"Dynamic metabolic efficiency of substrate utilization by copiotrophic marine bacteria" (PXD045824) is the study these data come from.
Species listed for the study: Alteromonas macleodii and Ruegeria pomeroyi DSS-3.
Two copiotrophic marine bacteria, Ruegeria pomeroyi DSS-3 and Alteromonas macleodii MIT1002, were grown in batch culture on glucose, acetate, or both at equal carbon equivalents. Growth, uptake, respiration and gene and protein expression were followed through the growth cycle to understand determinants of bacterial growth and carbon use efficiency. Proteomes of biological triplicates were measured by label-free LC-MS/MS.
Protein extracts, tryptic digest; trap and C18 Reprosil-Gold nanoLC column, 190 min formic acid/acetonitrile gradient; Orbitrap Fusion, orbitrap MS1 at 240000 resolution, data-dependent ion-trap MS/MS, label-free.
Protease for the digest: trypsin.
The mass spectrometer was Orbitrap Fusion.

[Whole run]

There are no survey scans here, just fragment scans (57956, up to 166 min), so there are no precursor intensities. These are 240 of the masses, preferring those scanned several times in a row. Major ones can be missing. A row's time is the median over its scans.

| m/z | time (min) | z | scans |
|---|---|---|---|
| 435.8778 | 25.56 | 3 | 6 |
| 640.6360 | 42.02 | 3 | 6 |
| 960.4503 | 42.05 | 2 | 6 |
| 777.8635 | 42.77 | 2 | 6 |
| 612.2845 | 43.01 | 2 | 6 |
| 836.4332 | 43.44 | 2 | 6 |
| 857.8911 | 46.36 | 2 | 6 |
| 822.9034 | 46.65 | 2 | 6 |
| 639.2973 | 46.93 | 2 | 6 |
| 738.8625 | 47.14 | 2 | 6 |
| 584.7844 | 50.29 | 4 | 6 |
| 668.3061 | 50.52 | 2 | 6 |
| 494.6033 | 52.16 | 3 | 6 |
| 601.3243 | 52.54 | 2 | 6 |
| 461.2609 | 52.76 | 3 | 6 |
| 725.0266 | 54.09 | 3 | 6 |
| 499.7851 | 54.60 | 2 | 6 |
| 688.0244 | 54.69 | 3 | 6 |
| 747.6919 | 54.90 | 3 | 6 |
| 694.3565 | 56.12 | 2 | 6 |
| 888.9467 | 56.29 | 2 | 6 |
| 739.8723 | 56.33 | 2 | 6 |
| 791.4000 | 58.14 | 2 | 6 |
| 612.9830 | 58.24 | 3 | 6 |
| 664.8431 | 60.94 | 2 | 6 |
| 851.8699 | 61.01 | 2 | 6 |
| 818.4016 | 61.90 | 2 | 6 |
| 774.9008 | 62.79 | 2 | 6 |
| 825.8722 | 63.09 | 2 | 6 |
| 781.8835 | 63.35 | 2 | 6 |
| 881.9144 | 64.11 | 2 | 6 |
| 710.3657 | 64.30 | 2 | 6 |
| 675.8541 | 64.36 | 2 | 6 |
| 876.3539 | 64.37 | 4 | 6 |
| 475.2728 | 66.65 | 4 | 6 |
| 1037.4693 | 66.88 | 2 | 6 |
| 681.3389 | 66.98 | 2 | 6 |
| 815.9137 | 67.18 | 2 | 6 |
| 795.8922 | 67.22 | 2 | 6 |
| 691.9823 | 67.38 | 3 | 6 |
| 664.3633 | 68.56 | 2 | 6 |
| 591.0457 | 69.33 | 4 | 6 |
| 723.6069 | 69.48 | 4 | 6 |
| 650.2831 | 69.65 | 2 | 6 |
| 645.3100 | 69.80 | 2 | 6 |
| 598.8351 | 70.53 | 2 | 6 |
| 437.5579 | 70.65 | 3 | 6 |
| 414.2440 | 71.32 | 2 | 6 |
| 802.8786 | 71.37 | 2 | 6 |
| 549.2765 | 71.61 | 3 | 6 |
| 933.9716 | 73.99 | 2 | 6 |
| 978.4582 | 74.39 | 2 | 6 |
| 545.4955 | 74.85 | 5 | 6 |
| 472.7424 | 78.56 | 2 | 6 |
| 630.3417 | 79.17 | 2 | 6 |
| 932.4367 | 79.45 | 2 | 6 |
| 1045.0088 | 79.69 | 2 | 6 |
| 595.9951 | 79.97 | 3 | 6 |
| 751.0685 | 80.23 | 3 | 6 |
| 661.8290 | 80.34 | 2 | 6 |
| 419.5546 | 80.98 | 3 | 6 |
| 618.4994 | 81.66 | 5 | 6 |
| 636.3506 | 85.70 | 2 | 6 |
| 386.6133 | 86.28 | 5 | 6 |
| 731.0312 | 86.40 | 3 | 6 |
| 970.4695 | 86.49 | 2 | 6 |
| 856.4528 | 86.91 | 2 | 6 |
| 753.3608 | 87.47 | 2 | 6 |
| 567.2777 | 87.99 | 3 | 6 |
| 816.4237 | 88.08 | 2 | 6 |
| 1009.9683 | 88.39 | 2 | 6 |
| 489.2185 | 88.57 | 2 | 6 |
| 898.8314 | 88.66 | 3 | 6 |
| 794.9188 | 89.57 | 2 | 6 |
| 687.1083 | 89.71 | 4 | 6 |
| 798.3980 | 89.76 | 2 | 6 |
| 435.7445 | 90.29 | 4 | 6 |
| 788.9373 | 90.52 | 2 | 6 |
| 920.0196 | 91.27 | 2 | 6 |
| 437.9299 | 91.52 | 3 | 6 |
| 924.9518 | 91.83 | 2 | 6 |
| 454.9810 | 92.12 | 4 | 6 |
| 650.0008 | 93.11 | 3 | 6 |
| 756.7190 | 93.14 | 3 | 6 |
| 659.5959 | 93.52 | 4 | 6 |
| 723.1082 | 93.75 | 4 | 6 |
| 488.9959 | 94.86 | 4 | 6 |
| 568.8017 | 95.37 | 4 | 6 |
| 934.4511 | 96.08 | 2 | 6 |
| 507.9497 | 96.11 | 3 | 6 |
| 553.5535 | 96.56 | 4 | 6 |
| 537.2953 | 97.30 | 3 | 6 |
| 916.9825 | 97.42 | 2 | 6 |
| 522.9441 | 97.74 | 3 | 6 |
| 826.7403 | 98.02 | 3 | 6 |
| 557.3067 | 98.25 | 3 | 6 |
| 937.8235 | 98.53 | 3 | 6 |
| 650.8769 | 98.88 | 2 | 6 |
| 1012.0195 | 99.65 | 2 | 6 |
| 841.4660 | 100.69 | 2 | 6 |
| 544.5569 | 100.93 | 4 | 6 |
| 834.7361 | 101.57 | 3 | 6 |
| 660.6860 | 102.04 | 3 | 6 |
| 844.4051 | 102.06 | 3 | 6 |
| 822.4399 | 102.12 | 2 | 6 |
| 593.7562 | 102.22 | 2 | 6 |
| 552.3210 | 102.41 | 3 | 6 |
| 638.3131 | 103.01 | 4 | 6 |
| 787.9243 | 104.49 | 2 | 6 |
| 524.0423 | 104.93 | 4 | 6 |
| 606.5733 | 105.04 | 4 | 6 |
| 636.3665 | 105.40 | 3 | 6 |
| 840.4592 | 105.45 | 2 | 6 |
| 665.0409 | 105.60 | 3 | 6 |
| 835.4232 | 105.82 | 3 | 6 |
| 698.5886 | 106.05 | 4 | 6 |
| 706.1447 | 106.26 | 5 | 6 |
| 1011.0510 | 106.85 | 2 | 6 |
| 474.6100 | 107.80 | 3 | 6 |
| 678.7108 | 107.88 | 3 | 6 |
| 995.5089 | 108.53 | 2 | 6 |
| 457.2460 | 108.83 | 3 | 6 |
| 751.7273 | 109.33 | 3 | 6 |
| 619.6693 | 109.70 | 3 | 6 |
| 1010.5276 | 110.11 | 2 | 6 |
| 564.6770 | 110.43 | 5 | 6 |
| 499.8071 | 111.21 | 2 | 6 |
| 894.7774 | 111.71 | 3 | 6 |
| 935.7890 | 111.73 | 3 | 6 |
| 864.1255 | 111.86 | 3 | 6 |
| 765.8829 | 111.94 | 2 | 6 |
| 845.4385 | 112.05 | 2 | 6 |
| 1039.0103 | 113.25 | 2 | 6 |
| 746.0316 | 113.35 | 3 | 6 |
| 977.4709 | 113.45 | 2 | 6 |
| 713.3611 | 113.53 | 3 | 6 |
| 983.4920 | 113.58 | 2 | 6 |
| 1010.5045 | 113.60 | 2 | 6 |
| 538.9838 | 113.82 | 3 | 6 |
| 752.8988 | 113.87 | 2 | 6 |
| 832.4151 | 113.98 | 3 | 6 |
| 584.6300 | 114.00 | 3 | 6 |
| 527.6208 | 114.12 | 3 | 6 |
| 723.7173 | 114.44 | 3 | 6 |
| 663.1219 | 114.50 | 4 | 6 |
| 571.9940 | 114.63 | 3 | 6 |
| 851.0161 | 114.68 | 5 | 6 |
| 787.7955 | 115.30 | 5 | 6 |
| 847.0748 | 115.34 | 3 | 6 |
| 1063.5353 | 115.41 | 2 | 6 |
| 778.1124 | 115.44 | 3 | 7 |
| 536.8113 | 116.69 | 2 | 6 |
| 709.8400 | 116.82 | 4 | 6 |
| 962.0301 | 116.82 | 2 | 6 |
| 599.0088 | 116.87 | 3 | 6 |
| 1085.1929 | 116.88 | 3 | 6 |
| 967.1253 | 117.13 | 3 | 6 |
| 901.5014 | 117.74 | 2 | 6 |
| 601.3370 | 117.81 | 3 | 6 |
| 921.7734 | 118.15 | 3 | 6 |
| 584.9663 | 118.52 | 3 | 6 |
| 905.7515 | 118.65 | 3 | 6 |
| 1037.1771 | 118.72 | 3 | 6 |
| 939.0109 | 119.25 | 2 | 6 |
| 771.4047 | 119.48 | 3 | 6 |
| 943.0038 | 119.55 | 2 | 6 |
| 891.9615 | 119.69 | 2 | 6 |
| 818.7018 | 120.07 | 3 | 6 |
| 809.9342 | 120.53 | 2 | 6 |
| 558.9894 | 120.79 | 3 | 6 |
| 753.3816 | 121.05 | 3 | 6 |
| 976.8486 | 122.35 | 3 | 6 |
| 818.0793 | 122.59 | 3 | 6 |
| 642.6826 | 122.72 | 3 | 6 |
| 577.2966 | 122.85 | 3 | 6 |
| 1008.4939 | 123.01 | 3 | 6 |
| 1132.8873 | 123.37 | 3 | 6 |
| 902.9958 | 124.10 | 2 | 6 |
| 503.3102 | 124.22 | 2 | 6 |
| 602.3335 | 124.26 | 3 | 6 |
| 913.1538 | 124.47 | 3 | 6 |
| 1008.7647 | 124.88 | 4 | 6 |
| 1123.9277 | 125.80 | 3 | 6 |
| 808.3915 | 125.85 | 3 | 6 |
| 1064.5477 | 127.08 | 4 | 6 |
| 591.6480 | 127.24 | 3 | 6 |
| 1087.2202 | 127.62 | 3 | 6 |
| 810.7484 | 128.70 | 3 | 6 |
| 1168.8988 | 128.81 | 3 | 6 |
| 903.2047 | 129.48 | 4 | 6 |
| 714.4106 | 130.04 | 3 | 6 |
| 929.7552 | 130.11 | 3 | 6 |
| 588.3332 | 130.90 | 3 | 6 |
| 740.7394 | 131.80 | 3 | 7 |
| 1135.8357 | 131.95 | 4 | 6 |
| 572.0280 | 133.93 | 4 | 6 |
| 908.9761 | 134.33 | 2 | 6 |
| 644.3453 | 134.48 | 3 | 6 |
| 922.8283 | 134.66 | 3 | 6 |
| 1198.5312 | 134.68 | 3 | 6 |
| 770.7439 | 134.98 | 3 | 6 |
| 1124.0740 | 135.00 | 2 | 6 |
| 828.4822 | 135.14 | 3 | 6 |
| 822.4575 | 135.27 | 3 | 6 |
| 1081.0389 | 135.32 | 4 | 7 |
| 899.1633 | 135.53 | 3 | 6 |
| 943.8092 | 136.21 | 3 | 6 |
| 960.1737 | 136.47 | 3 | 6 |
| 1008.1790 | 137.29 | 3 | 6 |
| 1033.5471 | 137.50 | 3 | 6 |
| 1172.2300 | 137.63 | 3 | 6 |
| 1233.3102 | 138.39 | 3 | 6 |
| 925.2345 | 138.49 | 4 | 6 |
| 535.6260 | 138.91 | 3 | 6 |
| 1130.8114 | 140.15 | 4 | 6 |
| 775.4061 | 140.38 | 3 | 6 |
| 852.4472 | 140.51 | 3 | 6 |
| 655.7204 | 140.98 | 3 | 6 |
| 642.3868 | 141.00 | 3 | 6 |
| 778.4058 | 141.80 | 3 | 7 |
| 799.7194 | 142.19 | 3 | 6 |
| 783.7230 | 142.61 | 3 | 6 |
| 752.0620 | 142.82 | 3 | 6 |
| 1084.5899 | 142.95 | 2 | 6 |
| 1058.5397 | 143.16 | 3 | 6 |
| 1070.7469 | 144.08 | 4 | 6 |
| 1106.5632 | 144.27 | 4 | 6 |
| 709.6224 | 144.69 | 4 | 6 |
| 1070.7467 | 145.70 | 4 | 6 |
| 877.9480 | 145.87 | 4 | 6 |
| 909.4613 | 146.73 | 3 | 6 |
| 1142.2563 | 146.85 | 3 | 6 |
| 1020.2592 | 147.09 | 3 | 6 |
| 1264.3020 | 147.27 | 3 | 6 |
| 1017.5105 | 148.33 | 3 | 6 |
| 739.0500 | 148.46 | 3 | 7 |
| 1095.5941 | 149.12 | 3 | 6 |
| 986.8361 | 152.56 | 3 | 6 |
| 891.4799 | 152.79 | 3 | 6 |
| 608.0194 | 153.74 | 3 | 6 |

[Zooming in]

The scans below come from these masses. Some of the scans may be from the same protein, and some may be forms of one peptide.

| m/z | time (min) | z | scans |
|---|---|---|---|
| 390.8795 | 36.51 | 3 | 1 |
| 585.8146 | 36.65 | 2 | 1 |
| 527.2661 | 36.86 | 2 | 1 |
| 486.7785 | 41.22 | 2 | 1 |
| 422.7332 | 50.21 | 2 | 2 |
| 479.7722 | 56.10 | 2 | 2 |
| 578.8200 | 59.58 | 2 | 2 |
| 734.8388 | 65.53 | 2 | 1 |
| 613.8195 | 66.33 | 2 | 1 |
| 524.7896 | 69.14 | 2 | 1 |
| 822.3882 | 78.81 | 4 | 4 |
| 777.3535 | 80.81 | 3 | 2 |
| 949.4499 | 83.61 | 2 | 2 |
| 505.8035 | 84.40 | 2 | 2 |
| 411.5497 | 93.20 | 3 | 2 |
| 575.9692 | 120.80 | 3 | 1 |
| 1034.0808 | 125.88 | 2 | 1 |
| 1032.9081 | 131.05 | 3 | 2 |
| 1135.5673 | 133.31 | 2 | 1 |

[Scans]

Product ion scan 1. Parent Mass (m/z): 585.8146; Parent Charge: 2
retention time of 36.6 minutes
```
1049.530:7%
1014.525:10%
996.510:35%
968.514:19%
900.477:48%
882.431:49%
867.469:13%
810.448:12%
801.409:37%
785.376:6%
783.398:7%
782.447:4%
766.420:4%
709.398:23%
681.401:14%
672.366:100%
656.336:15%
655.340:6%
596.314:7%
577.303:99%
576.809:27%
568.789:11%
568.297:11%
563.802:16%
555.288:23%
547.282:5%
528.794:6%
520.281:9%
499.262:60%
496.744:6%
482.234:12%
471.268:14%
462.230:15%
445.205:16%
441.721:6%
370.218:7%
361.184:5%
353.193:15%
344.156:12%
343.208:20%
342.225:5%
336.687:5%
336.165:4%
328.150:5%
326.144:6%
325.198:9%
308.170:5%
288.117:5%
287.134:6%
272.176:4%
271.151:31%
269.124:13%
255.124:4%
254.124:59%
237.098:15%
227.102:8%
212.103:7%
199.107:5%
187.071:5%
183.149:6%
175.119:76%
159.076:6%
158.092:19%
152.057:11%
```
Identified fragments: 158.09: y1-NH3 | 175.12: y1 | 187.07: internal GE | 199.11: internal EP-CO | 227.10: internal EP | 254.12: b2-NH3 | 271.15: b2 | 287.13: y2-NH3 | 288.12: internal TGE | 336.69: y6++ | 342.23: a3 | 344.16: y3-NH3 | 353.19: b3-NH3 | 361.18: y3 | 370.22: b3 | 445.21: y4-NH3 | 462.23: y4 | 471.27: a4 | 482.23: b4-NH3 | 499.26: b4 | 520.28: y9-NH3++ | 528.79: y9++ | 576.81: parent-H2O++ | 577.30: parent-NH3++ | 596.31: b5 | 655.34: y6-NH3 | 672.37: y6 | 681.40: a6 | 709.40: b6 | 782.45: a7 | 783.40: y7-H2O | 801.41: y7 | 810.45: b7 | 867.47: b8 | 900.48: y8 | 968.51: a9 | 996.51: b9
Top candidate: NRVEPITGER
Chance of being right: 99%
Alternative assignments: none
From: Restriction endonuclease type II NotI domain-containing protein (SPO1048, Q5LUK6)
Apparently also in the isolation window: ASQPETPDAPR, 2+, precursor 584.78. Ions: 159.08: b2 | 343.21: y3 | 555.29: y5 | 656.34: y6 | 785.38: y7 | 882.43: y8

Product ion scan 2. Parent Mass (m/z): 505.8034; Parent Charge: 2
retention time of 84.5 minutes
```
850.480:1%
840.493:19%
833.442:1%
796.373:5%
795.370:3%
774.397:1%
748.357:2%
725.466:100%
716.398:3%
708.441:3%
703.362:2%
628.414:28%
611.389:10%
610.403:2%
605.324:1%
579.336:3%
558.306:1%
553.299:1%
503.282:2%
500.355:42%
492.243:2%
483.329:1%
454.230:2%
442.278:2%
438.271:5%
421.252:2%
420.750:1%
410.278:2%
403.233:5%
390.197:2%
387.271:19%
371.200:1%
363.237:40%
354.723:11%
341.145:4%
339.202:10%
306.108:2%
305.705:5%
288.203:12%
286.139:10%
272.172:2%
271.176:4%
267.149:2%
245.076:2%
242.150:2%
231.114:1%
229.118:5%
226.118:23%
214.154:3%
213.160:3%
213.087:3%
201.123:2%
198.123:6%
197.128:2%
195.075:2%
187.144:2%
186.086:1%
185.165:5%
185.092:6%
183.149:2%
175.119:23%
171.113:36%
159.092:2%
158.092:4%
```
Identified fragments: 158.09: y1-NH3 | 171.11: b2 | 175.12: y1 | 185.09: internal DP-CO | 185.17: internal LV-CO | 198.12: internal PQ-CO | 201.12: internal LD-CO | 213.09: internal DP | 213.16: internal LV | 214.15: internal QL-CO | 226.12: internal PQ | 229.12: internal LD | 242.15: internal QL | 271.18: y2-NH3 | 286.14: b3 | 288.20: y2 | 339.20: internal PQL | 341.15: internal DPQ | 354.72: y6-NH3++ | 363.24: y6++ | 387.27: y3 | 420.75: y7++ | 421.25: y7++ 13C | 438.27: internal PQLV | 454.23: internal LDPQ | 483.33: y4-NH3 | 500.36: y4 | 611.39: y5-NH3 | 628.41: y5 | 708.44: y6-NH3 | 725.47: y6 | 840.49: y7
Top candidate: GLDPQLVLR
Chance of being right: 99%
Alternative assignments: none
From: FAD binding domain protein (SPOA0093, Q5LLD5)

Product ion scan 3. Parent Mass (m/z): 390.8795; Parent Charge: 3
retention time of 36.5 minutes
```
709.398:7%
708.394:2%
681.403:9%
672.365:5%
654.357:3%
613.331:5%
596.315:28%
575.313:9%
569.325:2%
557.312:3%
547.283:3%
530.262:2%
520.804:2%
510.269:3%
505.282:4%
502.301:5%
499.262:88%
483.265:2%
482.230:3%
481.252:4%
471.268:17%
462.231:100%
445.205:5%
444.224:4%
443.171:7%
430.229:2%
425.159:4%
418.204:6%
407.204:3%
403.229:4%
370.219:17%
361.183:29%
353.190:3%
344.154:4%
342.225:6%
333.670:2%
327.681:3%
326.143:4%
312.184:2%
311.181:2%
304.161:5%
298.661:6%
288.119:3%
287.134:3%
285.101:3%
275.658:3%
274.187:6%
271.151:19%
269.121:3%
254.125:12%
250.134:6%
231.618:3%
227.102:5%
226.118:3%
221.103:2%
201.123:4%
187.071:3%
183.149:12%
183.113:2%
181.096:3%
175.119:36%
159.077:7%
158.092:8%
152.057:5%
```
Same neutral mass as scan 1, at another charge and at about the same time. Recurring here: scan 1's b3, b4, b5, b6, y1, y3, y4 and y6.
Identified fragments: 158.09: y1-NH3 | 159.08: internal TG | 175.12: y1 | 181.10: y3++ | 187.07: internal GE | 227.10: internal EP | 231.62: y4++ | 250.13: b4++ | 254.13: b2-NH3 | 271.15: b2 | 287.13: y2-NH3 | 288.12: internal TGE | 298.66: b5++ | 304.16: y2 | 327.68: y6-H2O++ | 342.23: a3 | 344.15: y3-NH3 | 353.19: b3-NH3 | 361.18: y3 | 370.22: b3 | 444.22: y4-H2O | 445.21: y4-NH3 | 462.23: y4 | 471.27: a4 | 481.25: b4-H2O | 482.23: b4-NH3 | 499.26: b4 | 575.31: y5 | 596.32: b5 | 654.36: y6-H2O | 672.37: y6 | 681.40: a6 | 709.40: b6
Top candidate: NRVEPITGER
Chance of being right: 99%
Alternative assignments: none
From: Restriction endonuclease type II NotI domain-containing protein (SPO1048, Q5LUK6)

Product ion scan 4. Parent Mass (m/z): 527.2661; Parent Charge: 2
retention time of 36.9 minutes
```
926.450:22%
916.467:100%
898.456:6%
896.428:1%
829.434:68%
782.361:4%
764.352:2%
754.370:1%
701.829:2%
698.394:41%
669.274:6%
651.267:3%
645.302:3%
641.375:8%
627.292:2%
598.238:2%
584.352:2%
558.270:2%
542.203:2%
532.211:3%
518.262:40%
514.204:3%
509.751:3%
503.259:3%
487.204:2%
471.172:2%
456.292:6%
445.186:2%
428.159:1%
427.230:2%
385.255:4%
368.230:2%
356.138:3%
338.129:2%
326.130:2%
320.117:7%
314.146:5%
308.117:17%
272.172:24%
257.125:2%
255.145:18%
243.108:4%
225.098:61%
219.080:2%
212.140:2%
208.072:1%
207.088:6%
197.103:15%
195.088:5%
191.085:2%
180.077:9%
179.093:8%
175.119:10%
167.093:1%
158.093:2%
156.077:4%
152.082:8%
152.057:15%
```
Identified fragments: 158.09: y1-NH3 | 175.12: y1 | 191.09: internal SM-CO | 197.10: a2 | 207.09: b2-H2O | 219.08: internal SM | 225.10: b2 | 243.11: internal GGQ | 255.15: y2-NH3 | 257.13: internal GQA | 272.17: y2 | 314.15: internal GGQA | 338.13: b3-H2O | 356.14: b3 | 368.23: y3-NH3 | 385.26: y3 | 456.29: y4 | 518.26: parent-H2O++ | 584.35: y5 | 598.24: b6 | 641.38: y6 | 651.27: b7-H2O | 669.27: b7 | 698.39: y7 | 754.37: a8 | 764.35: b8-H2O | 782.36: b8 | 829.43: y8 | 898.46: y9-H2O | 916.47: y9
Top candidate: HSMGGQAIPR
Chance of being right: 99%
Alternative assignments: none
From: FAD binding domain protein (SPOA0093, Q5LLD5)

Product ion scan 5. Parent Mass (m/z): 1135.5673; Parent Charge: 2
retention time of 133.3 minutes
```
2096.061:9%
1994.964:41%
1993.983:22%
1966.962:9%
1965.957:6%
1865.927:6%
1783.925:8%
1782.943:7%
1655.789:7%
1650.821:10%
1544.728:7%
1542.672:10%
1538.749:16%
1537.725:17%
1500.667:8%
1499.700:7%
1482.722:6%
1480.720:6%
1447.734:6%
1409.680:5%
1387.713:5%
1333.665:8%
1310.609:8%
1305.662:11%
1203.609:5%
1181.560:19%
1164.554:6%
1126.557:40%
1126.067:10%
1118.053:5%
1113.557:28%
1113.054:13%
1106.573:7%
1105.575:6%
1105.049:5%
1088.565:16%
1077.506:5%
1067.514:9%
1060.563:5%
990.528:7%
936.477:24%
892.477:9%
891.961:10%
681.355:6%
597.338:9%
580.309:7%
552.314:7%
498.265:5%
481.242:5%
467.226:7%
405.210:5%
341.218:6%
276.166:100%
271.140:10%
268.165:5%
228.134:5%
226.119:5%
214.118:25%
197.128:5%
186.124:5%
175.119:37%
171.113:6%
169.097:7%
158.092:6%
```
Identified fragments: 158.09: y1-NH3 | 175.12: y1 | 276.17: y2 | 405.21: y3 | 467.23: b5-NH3 | 681.36: b12-H2O++ | 1126.56: parent-H2O++ | 1409.68: y10 | 1538.75: y11-H2O | 1865.93: b15 | 1966.96: a16 | 1994.96: b16
Top candidate: AQLGNETFKSFRWWNETR
Chance of being right: 60%
Alternative assignments: anything else - 40%
From: FAD binding domain protein (SPOA0093, Q5LLD5), if the peptide is right

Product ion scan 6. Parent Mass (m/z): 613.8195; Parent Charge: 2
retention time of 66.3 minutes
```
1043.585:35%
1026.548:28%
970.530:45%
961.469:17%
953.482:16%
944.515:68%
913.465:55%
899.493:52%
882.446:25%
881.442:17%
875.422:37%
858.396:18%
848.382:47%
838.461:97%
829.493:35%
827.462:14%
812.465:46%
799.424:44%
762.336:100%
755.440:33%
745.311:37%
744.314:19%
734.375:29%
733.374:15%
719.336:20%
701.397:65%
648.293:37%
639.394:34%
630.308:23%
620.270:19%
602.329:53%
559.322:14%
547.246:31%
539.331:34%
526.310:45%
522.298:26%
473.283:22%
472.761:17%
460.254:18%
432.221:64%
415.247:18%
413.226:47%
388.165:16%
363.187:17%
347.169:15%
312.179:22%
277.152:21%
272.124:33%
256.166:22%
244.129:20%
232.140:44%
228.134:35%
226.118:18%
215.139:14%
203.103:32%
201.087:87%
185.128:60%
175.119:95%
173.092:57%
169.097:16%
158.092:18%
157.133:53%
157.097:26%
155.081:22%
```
Identified fragments: 158.09: y1-NH3 | 173.09: a2 | 175.12: y1 | 201.09: b2 | 312.18: y2 | 388.17: internal LNC[+57.0215] | 413.23: y3 | 526.31: y4 | 639.39: y5 | 799.42: y6 | 913.47: y7 | 1026.55: y8
Top candidate: AELNC[+57.0215]LLTHR
Chance of being right: 99%
Alternative assignments: none
From: Uncharacterized protein (SPO1226a, V5UZD1)
Apparently also in the isolation window: SMKGDTVEIINTDAEGR, 3+, precursor 612.63. Ions: 232.14: y2 | 432.22: y4 | 547.25: y5 | 620.27: b6 | 648.29: y6 | 719.34: b7 | 762.34: y7 | 848.38: b8 | 875.42: y8 | 961.47: b9

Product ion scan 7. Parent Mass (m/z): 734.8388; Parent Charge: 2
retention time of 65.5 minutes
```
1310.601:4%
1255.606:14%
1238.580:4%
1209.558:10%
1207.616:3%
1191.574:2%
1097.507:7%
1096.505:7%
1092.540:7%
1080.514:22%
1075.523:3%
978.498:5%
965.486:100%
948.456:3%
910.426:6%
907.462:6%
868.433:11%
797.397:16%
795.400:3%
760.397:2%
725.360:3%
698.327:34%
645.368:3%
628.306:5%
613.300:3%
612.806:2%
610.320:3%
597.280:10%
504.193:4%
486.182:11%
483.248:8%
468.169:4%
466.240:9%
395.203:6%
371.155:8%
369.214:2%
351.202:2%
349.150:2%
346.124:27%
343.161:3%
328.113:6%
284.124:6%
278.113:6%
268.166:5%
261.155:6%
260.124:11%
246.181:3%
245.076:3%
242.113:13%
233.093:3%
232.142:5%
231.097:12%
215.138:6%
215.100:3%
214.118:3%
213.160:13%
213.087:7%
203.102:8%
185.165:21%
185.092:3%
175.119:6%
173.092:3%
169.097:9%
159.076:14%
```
Identified fragments: 159.08: b2 | 169.10: internal PA | 173.09: internal AT | 175.12: y1 | 185.09: internal DP-CO | 203.10: internal TE-CO | 213.09: internal DP | 231.10: internal TE | 232.14: y2 | 233.09: internal TM | 242.11: b3-H2O | 245.08: internal ED | 260.12: b3 | 268.17: internal PAV | 284.12: internal DPA | 328.11: internal TED-H2O | 346.12: internal TED | 369.21: internal PAVT | 371.16: b4-H2O | 395.20: y3 | 466.24: y4 | 483.25: y9++ | 486.18: b5-H2O | 504.19: b5 | 597.28: y5 | 698.33: y6 | 797.40: y7 | 868.43: y8 | 948.46: y9-NH3 | 965.49: y9 | 1080.51: y10 | 1209.56: y11 | 1310.60: y12
Top candidate: SATEDPAVTMAYGR
Chance of being right: 99%
Alternative assignments: none
From: FAD binding domain protein (SPOA0093, Q5LLD5)
Apparently also in the isolation window: IVYNAFDRVENK, 2+, precursor 734.38. Ions: 213.16: b2 | 261.16: y2 | 645.37: y5 | 760.40: y6 | 907.46: y7 | 978.50: y8 | 1092.54: y9 | 1207.62: b10 | 1255.61: y10

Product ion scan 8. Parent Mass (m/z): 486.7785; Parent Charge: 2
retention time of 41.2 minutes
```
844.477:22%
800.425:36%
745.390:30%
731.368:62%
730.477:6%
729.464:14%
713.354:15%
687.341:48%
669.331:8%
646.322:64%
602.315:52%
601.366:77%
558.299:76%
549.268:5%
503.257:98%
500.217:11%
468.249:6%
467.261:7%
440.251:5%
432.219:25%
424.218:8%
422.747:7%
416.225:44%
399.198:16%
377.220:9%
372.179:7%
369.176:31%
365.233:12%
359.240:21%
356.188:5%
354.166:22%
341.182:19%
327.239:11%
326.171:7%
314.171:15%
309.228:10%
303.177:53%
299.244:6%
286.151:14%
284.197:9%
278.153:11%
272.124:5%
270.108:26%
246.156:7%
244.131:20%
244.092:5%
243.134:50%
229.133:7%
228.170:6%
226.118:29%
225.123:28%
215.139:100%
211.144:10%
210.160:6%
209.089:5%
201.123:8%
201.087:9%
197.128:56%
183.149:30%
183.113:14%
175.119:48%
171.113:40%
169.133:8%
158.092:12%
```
Identified fragments: 158.09: y1-NH3 | 175.12: y1 | 244.09: b3 | 246.16: y2 | 359.24: y3 | 365.23: y6++ | 422.75: y7++ | 467.26: b5-H2O | 468.25: b5-NH3 | 601.37: y5 | 729.46: y6
Top candidate: GADKLEIAR
Chance of being right: 85%
Alternative assignments: anything else - 15%
Apparently also in the isolation window: AVLEAAPSGR, 2+, precursor 485.77. Ions: 171.11: b2 | 284.20: b3 | 416.23: y4 | 558.30: y6 | 687.34: y7 | 800.43: y8

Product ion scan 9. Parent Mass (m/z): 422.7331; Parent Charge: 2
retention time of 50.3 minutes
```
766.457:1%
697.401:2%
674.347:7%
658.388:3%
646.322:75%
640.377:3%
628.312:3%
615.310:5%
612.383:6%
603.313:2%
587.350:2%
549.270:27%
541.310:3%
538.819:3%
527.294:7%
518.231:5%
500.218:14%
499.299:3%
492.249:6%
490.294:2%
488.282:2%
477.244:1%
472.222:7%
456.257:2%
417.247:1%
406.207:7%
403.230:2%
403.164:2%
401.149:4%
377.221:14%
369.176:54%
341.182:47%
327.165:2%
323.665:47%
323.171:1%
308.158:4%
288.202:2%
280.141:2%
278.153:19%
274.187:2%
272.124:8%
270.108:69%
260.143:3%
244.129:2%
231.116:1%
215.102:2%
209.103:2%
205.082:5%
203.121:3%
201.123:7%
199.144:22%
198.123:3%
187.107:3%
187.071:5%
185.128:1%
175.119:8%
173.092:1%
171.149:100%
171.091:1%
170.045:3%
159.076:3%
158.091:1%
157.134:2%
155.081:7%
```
Identified fragments: 155.08: internal PG | 171.15: a2 | 187.11: internal DV-CO | 199.14: b2 | 203.12: internal VM-CO | 215.10: internal DV | 231.12: internal VM | 260.14: y2-H2O | 270.11: internal PGD | 272.12: internal GDV | 278.15: y2 | 323.67: y6++ | 369.18: internal VPGD | 377.22: y3 | 403.16: internal GDVM | 492.25: y4 | 500.22: internal PGDVM | 549.27: y5 | 628.31: y6-H2O | 646.32: y6
Top candidate: VVPGDVMK
Chance of being right: 99%
Alternative assignments: none
From: 3-hydroxyacyl-[acyl-carrier-protein] dehydratase FabZ (fabZ, Q5LSU4)

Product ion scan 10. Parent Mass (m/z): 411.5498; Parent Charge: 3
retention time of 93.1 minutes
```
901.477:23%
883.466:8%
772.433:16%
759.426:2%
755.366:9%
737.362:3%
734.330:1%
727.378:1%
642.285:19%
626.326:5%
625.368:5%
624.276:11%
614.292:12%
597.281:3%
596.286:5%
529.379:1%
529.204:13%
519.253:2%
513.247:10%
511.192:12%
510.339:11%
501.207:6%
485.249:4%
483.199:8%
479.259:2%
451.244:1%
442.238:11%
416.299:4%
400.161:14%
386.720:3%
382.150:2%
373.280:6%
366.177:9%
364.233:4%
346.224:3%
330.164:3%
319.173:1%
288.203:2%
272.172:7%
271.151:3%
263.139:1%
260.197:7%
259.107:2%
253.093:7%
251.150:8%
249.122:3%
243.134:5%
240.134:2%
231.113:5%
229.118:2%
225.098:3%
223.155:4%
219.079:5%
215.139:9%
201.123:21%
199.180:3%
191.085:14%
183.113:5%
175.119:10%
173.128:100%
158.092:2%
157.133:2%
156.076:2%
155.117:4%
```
Identified fragments: 191.09: a2 | 219.08: b2 | 260.20: y2 | 330.16: internal SIE | 364.23: internal HLI | 366.18: internal DHL | 373.28: y3 | 386.72: y6++ | 400.16: internal FDH | 442.24: y7-H2O++ | 451.24: y7++ | 479.26: internal DHLI | 510.34: y4 | 513.25: internal FDHL | 529.20: internal EFDH | 625.37: y5 | 772.43: y6 | 883.47: y7-H2O | 901.48: y7
Top candidate: MSIEFDHLIK
Chance of being right: 99%
Alternative assignments: none
From: Restriction endonuclease type II NotI domain-containing protein (SPO1048, Q5LUK6)

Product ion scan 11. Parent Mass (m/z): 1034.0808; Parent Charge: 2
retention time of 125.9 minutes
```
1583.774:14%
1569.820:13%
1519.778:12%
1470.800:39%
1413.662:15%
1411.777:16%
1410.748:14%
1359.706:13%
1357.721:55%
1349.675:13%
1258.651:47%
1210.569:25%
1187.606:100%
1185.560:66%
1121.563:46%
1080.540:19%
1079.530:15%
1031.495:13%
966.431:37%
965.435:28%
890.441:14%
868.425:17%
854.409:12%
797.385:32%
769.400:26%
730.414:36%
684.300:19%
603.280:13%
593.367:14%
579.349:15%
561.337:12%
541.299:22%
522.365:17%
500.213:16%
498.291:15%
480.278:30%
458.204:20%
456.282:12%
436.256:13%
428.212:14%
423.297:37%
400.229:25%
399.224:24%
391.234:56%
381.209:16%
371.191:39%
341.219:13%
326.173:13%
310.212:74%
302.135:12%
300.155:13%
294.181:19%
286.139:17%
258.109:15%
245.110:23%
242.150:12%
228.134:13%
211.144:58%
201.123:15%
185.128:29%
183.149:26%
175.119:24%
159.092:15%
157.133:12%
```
Identified fragments: 286.14: internal STP | 294.18: y2 | 310.21: internal PLV | 391.23: y3 | 399.22: internal STPL | 423.30: internal PLVI | 458.20: internal PSLC[+57.0215] | 480.28: b5-H2O | 498.29: b5 | 500.21: internal LC[+57.0215]PE | 522.37: internal PLVIV | 579.35: b6-H2O | 684.30: internal PSLC[+57.0215]PE | 730.41: y6 | 890.44: y7 | 1187.61: y10 | 1258.65: y11 | 1357.72: y12 | 1470.80: y13
Top candidate: VSTPLVIVAPSLC[+57.0215]PEIPFK
Chance of being right: 99%
Alternative assignments: none
From: Uncharacterized protein (SPO1226a, V5UZD1)

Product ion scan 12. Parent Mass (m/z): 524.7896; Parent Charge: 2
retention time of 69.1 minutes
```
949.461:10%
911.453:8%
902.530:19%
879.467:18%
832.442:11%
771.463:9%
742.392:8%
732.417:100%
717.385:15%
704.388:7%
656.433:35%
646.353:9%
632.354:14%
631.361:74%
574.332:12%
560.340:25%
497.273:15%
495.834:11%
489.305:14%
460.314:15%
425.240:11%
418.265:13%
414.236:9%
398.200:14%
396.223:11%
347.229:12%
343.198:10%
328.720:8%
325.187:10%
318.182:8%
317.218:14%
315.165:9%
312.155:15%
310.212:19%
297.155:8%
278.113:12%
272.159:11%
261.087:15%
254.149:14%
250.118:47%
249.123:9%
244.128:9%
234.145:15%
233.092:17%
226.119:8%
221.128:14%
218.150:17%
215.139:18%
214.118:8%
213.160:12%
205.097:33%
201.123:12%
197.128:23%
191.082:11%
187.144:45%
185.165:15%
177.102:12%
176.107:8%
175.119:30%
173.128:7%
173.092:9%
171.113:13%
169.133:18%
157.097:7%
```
Identified fragments: 234.15: y2 | 250.12: a2 | 261.09: b2-NH3 | 278.11: b2 | 328.72: y6++ | 347.23: y3 | 460.31: y4 | 656.43: y6 | 771.46: y7
Top candidate: NYDPVLLSK
Chance of being right: 99%
Alternative assignments: none
From: Uncharacterized protein (SPO1226a, V5UZD1)

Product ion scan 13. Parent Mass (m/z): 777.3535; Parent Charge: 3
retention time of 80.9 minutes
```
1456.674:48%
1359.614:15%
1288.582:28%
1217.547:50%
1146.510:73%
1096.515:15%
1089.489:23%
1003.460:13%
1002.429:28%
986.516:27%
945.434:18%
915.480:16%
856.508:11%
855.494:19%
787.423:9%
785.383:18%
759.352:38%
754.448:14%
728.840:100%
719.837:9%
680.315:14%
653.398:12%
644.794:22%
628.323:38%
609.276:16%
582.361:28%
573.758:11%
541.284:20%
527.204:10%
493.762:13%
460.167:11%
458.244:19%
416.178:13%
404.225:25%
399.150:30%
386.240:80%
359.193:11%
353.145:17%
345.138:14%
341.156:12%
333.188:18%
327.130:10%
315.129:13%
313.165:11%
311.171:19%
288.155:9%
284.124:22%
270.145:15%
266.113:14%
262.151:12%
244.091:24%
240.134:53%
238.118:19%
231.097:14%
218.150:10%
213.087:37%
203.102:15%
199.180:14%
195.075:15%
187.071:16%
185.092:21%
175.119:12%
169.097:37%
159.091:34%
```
Identified fragments: 159.09: imm. W | 169.10: internal PA | 175.12: y1 | 187.07: internal AD | 203.10: a2 | 213.09: b2-H2O | 231.10: b2 | 240.13: internal PAA | 244.09: internal DQ | 262.15: y2 | 284.12: b3-H2O | 311.17: internal PAAA | 315.13: internal ADQ | 327.13: internal DQT-H2O | 333.19: y3 | 345.14: internal DQT | 399.15: b4-H2O | 404.23: y4 | 416.18: internal TADQ | 460.17: internal DQTD | 527.20: b5-H2O | 541.28: y5 | 573.76: y11++ | 609.28: y12++ | 644.79: y13++ | 680.32: y14++ | 719.84: y15-H2O++ | 728.84: y15++ | 759.35: y7 | 785.38: y16++ | 945.43: y8 | 1089.49: y10 | 1146.51: y11 | 1217.55: y12 | 1288.58: y13 | 1359.61: y14 | 1456.67: y15
Top candidate: ETADQTDLPAAAGSGWMSHAASR
Chance of being right: 99%
Alternative assignments: none
From: FAD binding domain protein (SPOA0093, Q5LLD5)
Apparently also in the isolation window: ILGHASHAQAPGWFTTAPVPAAK, 3+, precursor 776.75. Ions: 218.15: y2 | 386.24: y4 | 582.36: y6 | 653.40: y7 | 754.45: y8 | 787.42: b8 | 855.49: y9 | 915.48: b9 | 986.52: b10

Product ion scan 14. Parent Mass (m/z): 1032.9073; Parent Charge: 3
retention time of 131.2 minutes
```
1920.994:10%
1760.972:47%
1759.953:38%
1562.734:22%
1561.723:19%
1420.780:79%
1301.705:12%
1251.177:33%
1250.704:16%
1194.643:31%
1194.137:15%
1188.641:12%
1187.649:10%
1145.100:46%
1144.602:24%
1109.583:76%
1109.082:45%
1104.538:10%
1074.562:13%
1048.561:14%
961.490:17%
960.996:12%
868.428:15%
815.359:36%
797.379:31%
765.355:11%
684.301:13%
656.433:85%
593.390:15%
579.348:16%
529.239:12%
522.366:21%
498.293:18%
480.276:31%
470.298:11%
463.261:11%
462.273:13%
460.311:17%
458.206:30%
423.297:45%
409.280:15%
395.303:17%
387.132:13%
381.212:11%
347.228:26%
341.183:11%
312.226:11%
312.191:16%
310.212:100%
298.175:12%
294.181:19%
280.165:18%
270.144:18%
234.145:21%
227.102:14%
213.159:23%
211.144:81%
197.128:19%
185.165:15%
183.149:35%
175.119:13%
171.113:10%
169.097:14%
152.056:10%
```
Compared with scan 11, the neutral mass is about 1029.55 Da heavier. Shared peaks include that scan's b5. Shifted by that mass: that scan's y3 to 1420.78 (y12 here), y6 to 1759.95 (y15 here).
Identified fragments: 169.10: b2-H2O | 234.15: y2 | 270.14: b3-H2O | 280.17: internal PSL-H2O | 294.18: internal TPL-H2O | 298.18: internal PSL | 310.21: internal PLV | 312.19: internal TPL | 312.23: internal VIV | 347.23: y3 | 387.13: internal C[+57.0215]PE | 423.30: internal PLVI | 458.21: internal PSLC[+57.0215] | 460.31: y4 | 470.30: a5 | 480.28: b5-H2O | 498.29: b5 | 522.37: internal PLVIV | 579.35: b6-H2O | 656.43: y6 | 684.30: internal PSLC[+57.0215]PE | 765.36: internal PFKNYD | 1048.56: y9 | 1109.08: y19++ | 1109.58: y19++ 13C | 1144.60: y20++ | 1145.10: y20++ 13C | 1194.14: y21++ | 1194.64: y21++ 13C | 1420.78: y12 | 1759.95: y15
Top candidate: VSTPLVIVAPSLC[+57.0215]PEIPFKNYDPVLLSK
Chance of being right: 90%
Alternative assignments: none
From: Uncharacterized protein (SPO1226a, V5UZD1)

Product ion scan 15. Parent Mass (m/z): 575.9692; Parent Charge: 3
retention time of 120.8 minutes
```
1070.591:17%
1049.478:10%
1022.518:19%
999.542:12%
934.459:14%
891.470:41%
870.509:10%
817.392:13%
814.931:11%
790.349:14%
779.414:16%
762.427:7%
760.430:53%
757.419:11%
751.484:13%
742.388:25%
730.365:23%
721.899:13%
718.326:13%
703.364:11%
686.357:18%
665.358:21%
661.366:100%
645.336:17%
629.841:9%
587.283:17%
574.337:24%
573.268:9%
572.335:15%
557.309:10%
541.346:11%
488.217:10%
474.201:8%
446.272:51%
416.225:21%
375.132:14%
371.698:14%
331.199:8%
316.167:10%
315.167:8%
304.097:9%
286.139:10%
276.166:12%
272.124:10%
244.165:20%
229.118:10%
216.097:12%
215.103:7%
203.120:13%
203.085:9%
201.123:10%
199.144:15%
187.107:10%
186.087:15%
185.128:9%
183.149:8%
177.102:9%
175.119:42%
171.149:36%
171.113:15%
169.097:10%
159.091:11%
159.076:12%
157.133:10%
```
Identified fragments: 159.09: imm. W | 244.17: y2 | 331.20: y3 | 371.70: y7++ | 645.34: y6 | 742.39: y7
Top candidate: WSQVIAALDPAGWSPK
Chance of being right: 90%
Alternative assignments: none
From: FAD binding domain protein (SPOA0093, Q5LLD5)

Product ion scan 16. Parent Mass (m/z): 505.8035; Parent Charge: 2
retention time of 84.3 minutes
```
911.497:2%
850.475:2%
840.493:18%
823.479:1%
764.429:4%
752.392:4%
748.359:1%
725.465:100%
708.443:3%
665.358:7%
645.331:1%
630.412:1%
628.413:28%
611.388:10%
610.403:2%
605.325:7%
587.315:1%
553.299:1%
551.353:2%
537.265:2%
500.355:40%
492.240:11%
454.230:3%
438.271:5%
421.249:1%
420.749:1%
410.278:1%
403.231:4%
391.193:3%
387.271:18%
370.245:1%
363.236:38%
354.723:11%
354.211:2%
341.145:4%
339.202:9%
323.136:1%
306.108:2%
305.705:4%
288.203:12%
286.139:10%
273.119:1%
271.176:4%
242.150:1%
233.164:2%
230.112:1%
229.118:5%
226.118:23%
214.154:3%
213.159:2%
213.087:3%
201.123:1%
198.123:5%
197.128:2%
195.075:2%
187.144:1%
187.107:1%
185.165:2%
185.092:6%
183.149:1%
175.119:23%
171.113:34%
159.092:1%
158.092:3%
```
Same precursor as scan 2 and at about the same time. Recurring here: scan 2's y2, y3, y4, y5, y6, y6++, y7 and y7++.
Identified fragments: 158.09: y1-NH3 | 171.11: b2 | 175.12: y1 | 185.09: internal DP-CO | 185.17: internal LV-CO | 198.12: internal PQ-CO | 201.12: internal LD-CO | 213.09: internal DP | 213.16: internal LV | 214.15: internal QL-CO | 226.12: internal PQ | 229.12: internal LD | 242.15: internal QL | 271.18: y2-NH3 | 286.14: b3 | 288.20: y2 | 339.20: internal PQL | 341.15: internal DPQ | 354.72: y6-NH3++ | 363.24: y6++ | 370.25: y3-NH3 | 387.27: y3 | 420.75: y7++ | 438.27: internal PQLV | 454.23: internal LDPQ | 500.36: y4 | 551.35: internal PQLVL | 611.39: y5-NH3 | 628.41: y5 | 708.44: y6-NH3 | 725.47: y6 | 840.49: y7
Top candidate: GLDPQLVLR
Chance of being right: 99%
Alternative assignments: none
From: FAD binding domain protein (SPOA0093, Q5LLD5)
Apparently also in the isolation window: KPAGPVDVFLTTDR, 3+, precursor 505.94. Ions: 354.21: b4 | 391.19: y3 | 492.24: y4 | 605.33: y5 | 665.36: b7 | 752.39: y6 | 764.43: b8 | 911.50: b9

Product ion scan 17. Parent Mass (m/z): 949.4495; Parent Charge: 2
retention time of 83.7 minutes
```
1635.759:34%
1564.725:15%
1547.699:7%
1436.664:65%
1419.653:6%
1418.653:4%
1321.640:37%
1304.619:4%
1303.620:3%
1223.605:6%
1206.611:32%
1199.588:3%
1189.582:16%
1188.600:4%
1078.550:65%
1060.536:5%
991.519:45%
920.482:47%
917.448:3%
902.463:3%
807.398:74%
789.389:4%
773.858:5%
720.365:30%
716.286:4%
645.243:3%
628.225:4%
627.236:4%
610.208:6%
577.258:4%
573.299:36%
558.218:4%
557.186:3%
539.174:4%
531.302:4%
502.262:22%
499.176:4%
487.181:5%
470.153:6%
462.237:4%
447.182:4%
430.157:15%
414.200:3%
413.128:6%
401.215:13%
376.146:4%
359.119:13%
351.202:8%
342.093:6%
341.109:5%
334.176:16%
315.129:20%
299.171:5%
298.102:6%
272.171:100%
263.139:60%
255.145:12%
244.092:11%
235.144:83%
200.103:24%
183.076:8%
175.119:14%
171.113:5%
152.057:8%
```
Identified fragments: 171.11: internal VA | 175.12: y1 | 200.10: internal AQ | 235.14: a2 | 244.09: internal QD | 255.15: y2-NH3 | 263.14: b2 | 272.17: y2 | 299.17: internal VAQ | 315.13: internal AQD | 334.18: b3 | 359.12: internal QDD | 401.22: y3 | 414.20: internal VAQD | 430.16: internal AQDD | 462.24: b4 | 487.18: internal QDDQ | 502.26: y4 | 573.30: y5 | 577.26: b5 | 720.37: y6 | 773.86: y14-H2O++ | 789.39: y7-H2O | 807.40: y7 | 920.48: y8 | 991.52: y9 | 1060.54: y10-H2O | 1078.55: y10 | 1188.60: y11-H2O | 1189.58: y11-NH3 | 1206.61: y11 | 1303.62: y12-H2O | 1304.62: y12-NH3 | 1321.64: y12 | 1418.65: y13-H2O | 1419.65: y13-H2O 13C | 1436.66: y13 | 1547.70: y14-NH3 | 1564.73: y14 | 1635.76: y15
Top candidate: YVAQDDQSALSFATEPR
Chance of being right: 99%
Alternative assignments: none
From: FAD binding domain protein (SPOA0093, Q5LLD5)

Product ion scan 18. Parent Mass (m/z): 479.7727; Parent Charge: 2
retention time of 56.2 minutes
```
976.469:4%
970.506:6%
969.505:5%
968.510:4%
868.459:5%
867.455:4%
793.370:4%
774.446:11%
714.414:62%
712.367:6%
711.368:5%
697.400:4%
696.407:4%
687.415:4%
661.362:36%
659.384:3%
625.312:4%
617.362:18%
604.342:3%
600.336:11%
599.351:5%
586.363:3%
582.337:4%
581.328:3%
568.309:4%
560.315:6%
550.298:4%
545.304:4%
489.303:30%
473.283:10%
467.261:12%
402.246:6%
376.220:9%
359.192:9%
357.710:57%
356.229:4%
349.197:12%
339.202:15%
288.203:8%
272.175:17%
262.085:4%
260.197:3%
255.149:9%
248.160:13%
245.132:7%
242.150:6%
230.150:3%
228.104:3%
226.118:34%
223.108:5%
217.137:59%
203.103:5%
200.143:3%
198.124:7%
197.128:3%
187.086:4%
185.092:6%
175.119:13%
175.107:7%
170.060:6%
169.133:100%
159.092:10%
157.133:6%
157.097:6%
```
Identified fragments: 198.12: internal PQ-CO | 217.14: a2 | 226.12: internal PQ | 230.15: y2-H2O | 242.15: internal QL | 245.13: b2 | 248.16: y2 | 339.20: internal PQL | 349.20: y6-NH3++ | 357.71: y6++ | 359.19: y3-NH3 | 376.22: y3 | 467.26: internal PQLQ | 489.30: y4 | 568.31: internal PQLQT | 599.35: y5-H2O | 600.34: y5-NH3 | 617.36: y5 | 696.41: y6-H2O | 714.41: y6
Top candidate: LMPQLQTK
Chance of being right: 99%
Alternative assignments: none
From: Restriction endonuclease type II NotI domain-containing protein (SPO1048, Q5LUK6)
Apparently also in the isolation window: AAETLAGIGR, 2+, precursor 479.77. Ions: 175.12: y1 | 402.25: y4 | 473.28: y5 | 586.36: y6 | 687.42: y7

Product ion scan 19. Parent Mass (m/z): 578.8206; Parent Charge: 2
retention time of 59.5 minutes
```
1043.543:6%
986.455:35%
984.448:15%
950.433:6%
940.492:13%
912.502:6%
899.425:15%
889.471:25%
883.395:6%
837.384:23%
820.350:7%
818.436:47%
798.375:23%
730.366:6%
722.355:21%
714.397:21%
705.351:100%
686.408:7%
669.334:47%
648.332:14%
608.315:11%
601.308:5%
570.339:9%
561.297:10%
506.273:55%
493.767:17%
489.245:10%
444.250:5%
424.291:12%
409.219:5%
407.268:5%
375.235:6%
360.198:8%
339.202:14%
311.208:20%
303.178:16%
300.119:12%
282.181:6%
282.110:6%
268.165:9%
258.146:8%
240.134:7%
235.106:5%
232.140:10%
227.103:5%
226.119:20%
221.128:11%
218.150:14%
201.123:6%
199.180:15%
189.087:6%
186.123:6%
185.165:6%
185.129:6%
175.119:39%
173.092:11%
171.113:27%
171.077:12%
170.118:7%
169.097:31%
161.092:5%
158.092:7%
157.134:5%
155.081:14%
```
Identified fragments: 158.09: y1-NH3 | 171.11: b2 | 175.12: y1 | 226.12: internal GPA | 240.13: internal LGS-H2O | 258.15: internal LGS | 268.17: b3 | 282.18: internal PAL | 311.21: a4 | 339.20: b4 | 375.24: y3 | 493.77: y10++ | 561.30: y5 | 648.33: y6 | 705.35: y7 | 818.44: y8 | 889.47: y9 | 1043.54: y11
Top candidate: LGPALGSGEVTR
Chance of being right: 99%
Alternative assignments: none
From: FAD binding domain protein (SPOA0093, Q5LLD5)
Apparently also in the isolation window: ATFDNTFQGR, 2+, precursor 578.77. Ions: 173.09: b2 | 232.14: y2 | 360.20: y3 | 608.32: y5 | 722.36: y6 | 837.38: y7 | 984.45: y8

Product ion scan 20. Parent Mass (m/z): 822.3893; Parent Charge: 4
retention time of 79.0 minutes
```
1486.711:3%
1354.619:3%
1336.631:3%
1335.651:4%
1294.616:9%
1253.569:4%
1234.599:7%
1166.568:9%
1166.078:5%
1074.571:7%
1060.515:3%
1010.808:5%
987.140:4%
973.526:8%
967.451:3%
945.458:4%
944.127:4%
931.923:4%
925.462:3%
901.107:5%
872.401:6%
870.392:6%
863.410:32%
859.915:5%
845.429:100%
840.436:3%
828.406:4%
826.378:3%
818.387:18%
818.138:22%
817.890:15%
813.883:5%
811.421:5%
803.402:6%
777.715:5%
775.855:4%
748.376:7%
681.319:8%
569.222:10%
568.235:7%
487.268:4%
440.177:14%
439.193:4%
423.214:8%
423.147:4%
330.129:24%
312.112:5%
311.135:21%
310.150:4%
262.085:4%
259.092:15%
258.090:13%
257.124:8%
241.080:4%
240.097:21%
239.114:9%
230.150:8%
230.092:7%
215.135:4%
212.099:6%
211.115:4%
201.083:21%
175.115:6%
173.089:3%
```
Identified fragments: 230.15: internal TK | 239.11: b2-H2O | 240.10: b2-NH3 | 241.08: internal EE-H2O | 257.12: b2 | 258.09: internal PC[+57.0215] | 259.09: internal EE | 262.09: internal TC[+57.0215] | 310.15: b3-H2O | 311.14: b3-NH3 | 330.13: internal AEE | 423.21: y8++ | 439.19: b4-H2O | 440.18: b4-NH3 | 487.27: y9++ | 568.24: b5-H2O | 569.22: b5-NH3 | 681.32: b6-H2O | 748.38: y7 | 775.86: b13-H2O++ | 777.72: y21+++ | 817.89: parent-H2O++++ | 818.14: parent-NH3++++ | 818.39: parent-NH3++++ 13C | 826.38: b14-H2O++ | 828.41: y8-NH3 | 845.43: y8 | 859.92: y16++ | 863.41: y23+++ | 901.11: y24+++ | 931.92: b16-H2O++ | 944.13: y25+++ | 967.45: b17-H2O++ | 973.53: y9 | 987.14: y26+++ | 1010.81: y27+++ | 1074.57: y10 | 1166.08: y21++ | 1234.60: y11 | 1294.62: y23++ | 1335.65: y12
Top candidate: QQAEEIPC[+57.0215]PFRPDTPNATC[+57.0215]TKPGGVC[+57.0215]SIR
Chance of being right: 90%
Alternative assignments: none
From: Restriction endonuclease type II NotI domain-containing protein (SPO1048, Q5LUK6)

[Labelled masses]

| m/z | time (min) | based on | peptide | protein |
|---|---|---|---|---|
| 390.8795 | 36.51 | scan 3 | NRVEPITGER | Restriction endonuclease type II NotI domain-containing protein (Q5LUK6) |
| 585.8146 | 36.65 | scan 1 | NRVEPITGER | Restriction endonuclease type II NotI domain-containing protein (Q5LUK6) |
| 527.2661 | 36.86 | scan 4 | HSMGGQAIPR | FAD binding domain protein (Q5LLD5) |
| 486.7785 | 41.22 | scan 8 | GADKLEIAR | - |
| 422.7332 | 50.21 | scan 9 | VVPGDVMK | fabZ |
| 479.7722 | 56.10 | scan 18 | LMPQLQTK | Restriction endonuclease type II NotI domain-containing protein (Q5LUK6) |
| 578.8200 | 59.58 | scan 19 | LGPALGSGEVTR | FAD binding domain protein (Q5LLD5) |
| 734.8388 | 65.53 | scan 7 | SATEDPAVTMAYGR | FAD binding domain protein (Q5LLD5) |
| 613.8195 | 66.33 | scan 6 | AELNC[+57.0215]LLTHR | Uncharacterized protein (V5UZD1) |
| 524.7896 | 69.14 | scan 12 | NYDPVLLSK | Uncharacterized protein (V5UZD1) |
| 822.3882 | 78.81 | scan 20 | QQAEEIPC[+57.0215]PFRPDTPNATC[+57.0215]TKPGGVC[+57.0215]SIR | Restriction endonuclease type II NotI domain-containing protein (Q5LUK6) |
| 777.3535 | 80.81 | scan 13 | ETADQTDLPAAAGSGWMSHAASR | FAD binding domain protein (Q5LLD5) |
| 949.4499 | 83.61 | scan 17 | YVAQDDQSALSFATEPR | FAD binding domain protein (Q5LLD5) |
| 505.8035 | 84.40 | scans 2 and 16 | GLDPQLVLR | FAD binding domain protein (Q5LLD5) |
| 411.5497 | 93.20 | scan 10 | MSIEFDHLIK | Restriction endonuclease type II NotI domain-containing protein (Q5LUK6) |
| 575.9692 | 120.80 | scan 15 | WSQVIAALDPAGWSPK | FAD binding domain protein (Q5LLD5) |
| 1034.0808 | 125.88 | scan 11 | VSTPLVIVAPSLC[+57.0215]PEIPFK | Uncharacterized protein (V5UZD1) |
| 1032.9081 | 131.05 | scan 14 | VSTPLVIVAPSLC[+57.0215]PEIPFKNYDPVLLSK | Uncharacterized protein (V5UZD1) |
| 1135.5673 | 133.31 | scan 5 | AQLGNETFKSFRWWNETR (uncertain) | FAD binding domain protein (Q5LLD5), if the peptide is right |

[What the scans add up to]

- Scans 1, 3, 10, 18 and 20: 4 peptides of Restriction endonuclease type II NotI domain-containing protein (SPO1048, Q5LUK6). These scans cover residues 75-103, 110-119, 208-217 and 241-248 of its 341 residues.
- Scans 2, 4, 7, 13, 15, 16, 17 and 19: 7 peptides of FAD binding domain protein (SPOA0093, Q5LLD5). These scans cover residues 97-106, 135-150, 250-263, 282-304, 326-337, 394-410 and 476-484 of its 495 residues. Scan 5 may belong here too.
- Scans 6, 11, 12 and 14: 4 peptides of Uncharacterized protein (SPO1226a, V5UZD1). These scans cover residues 31-40 and 46-73 of its 119 residues.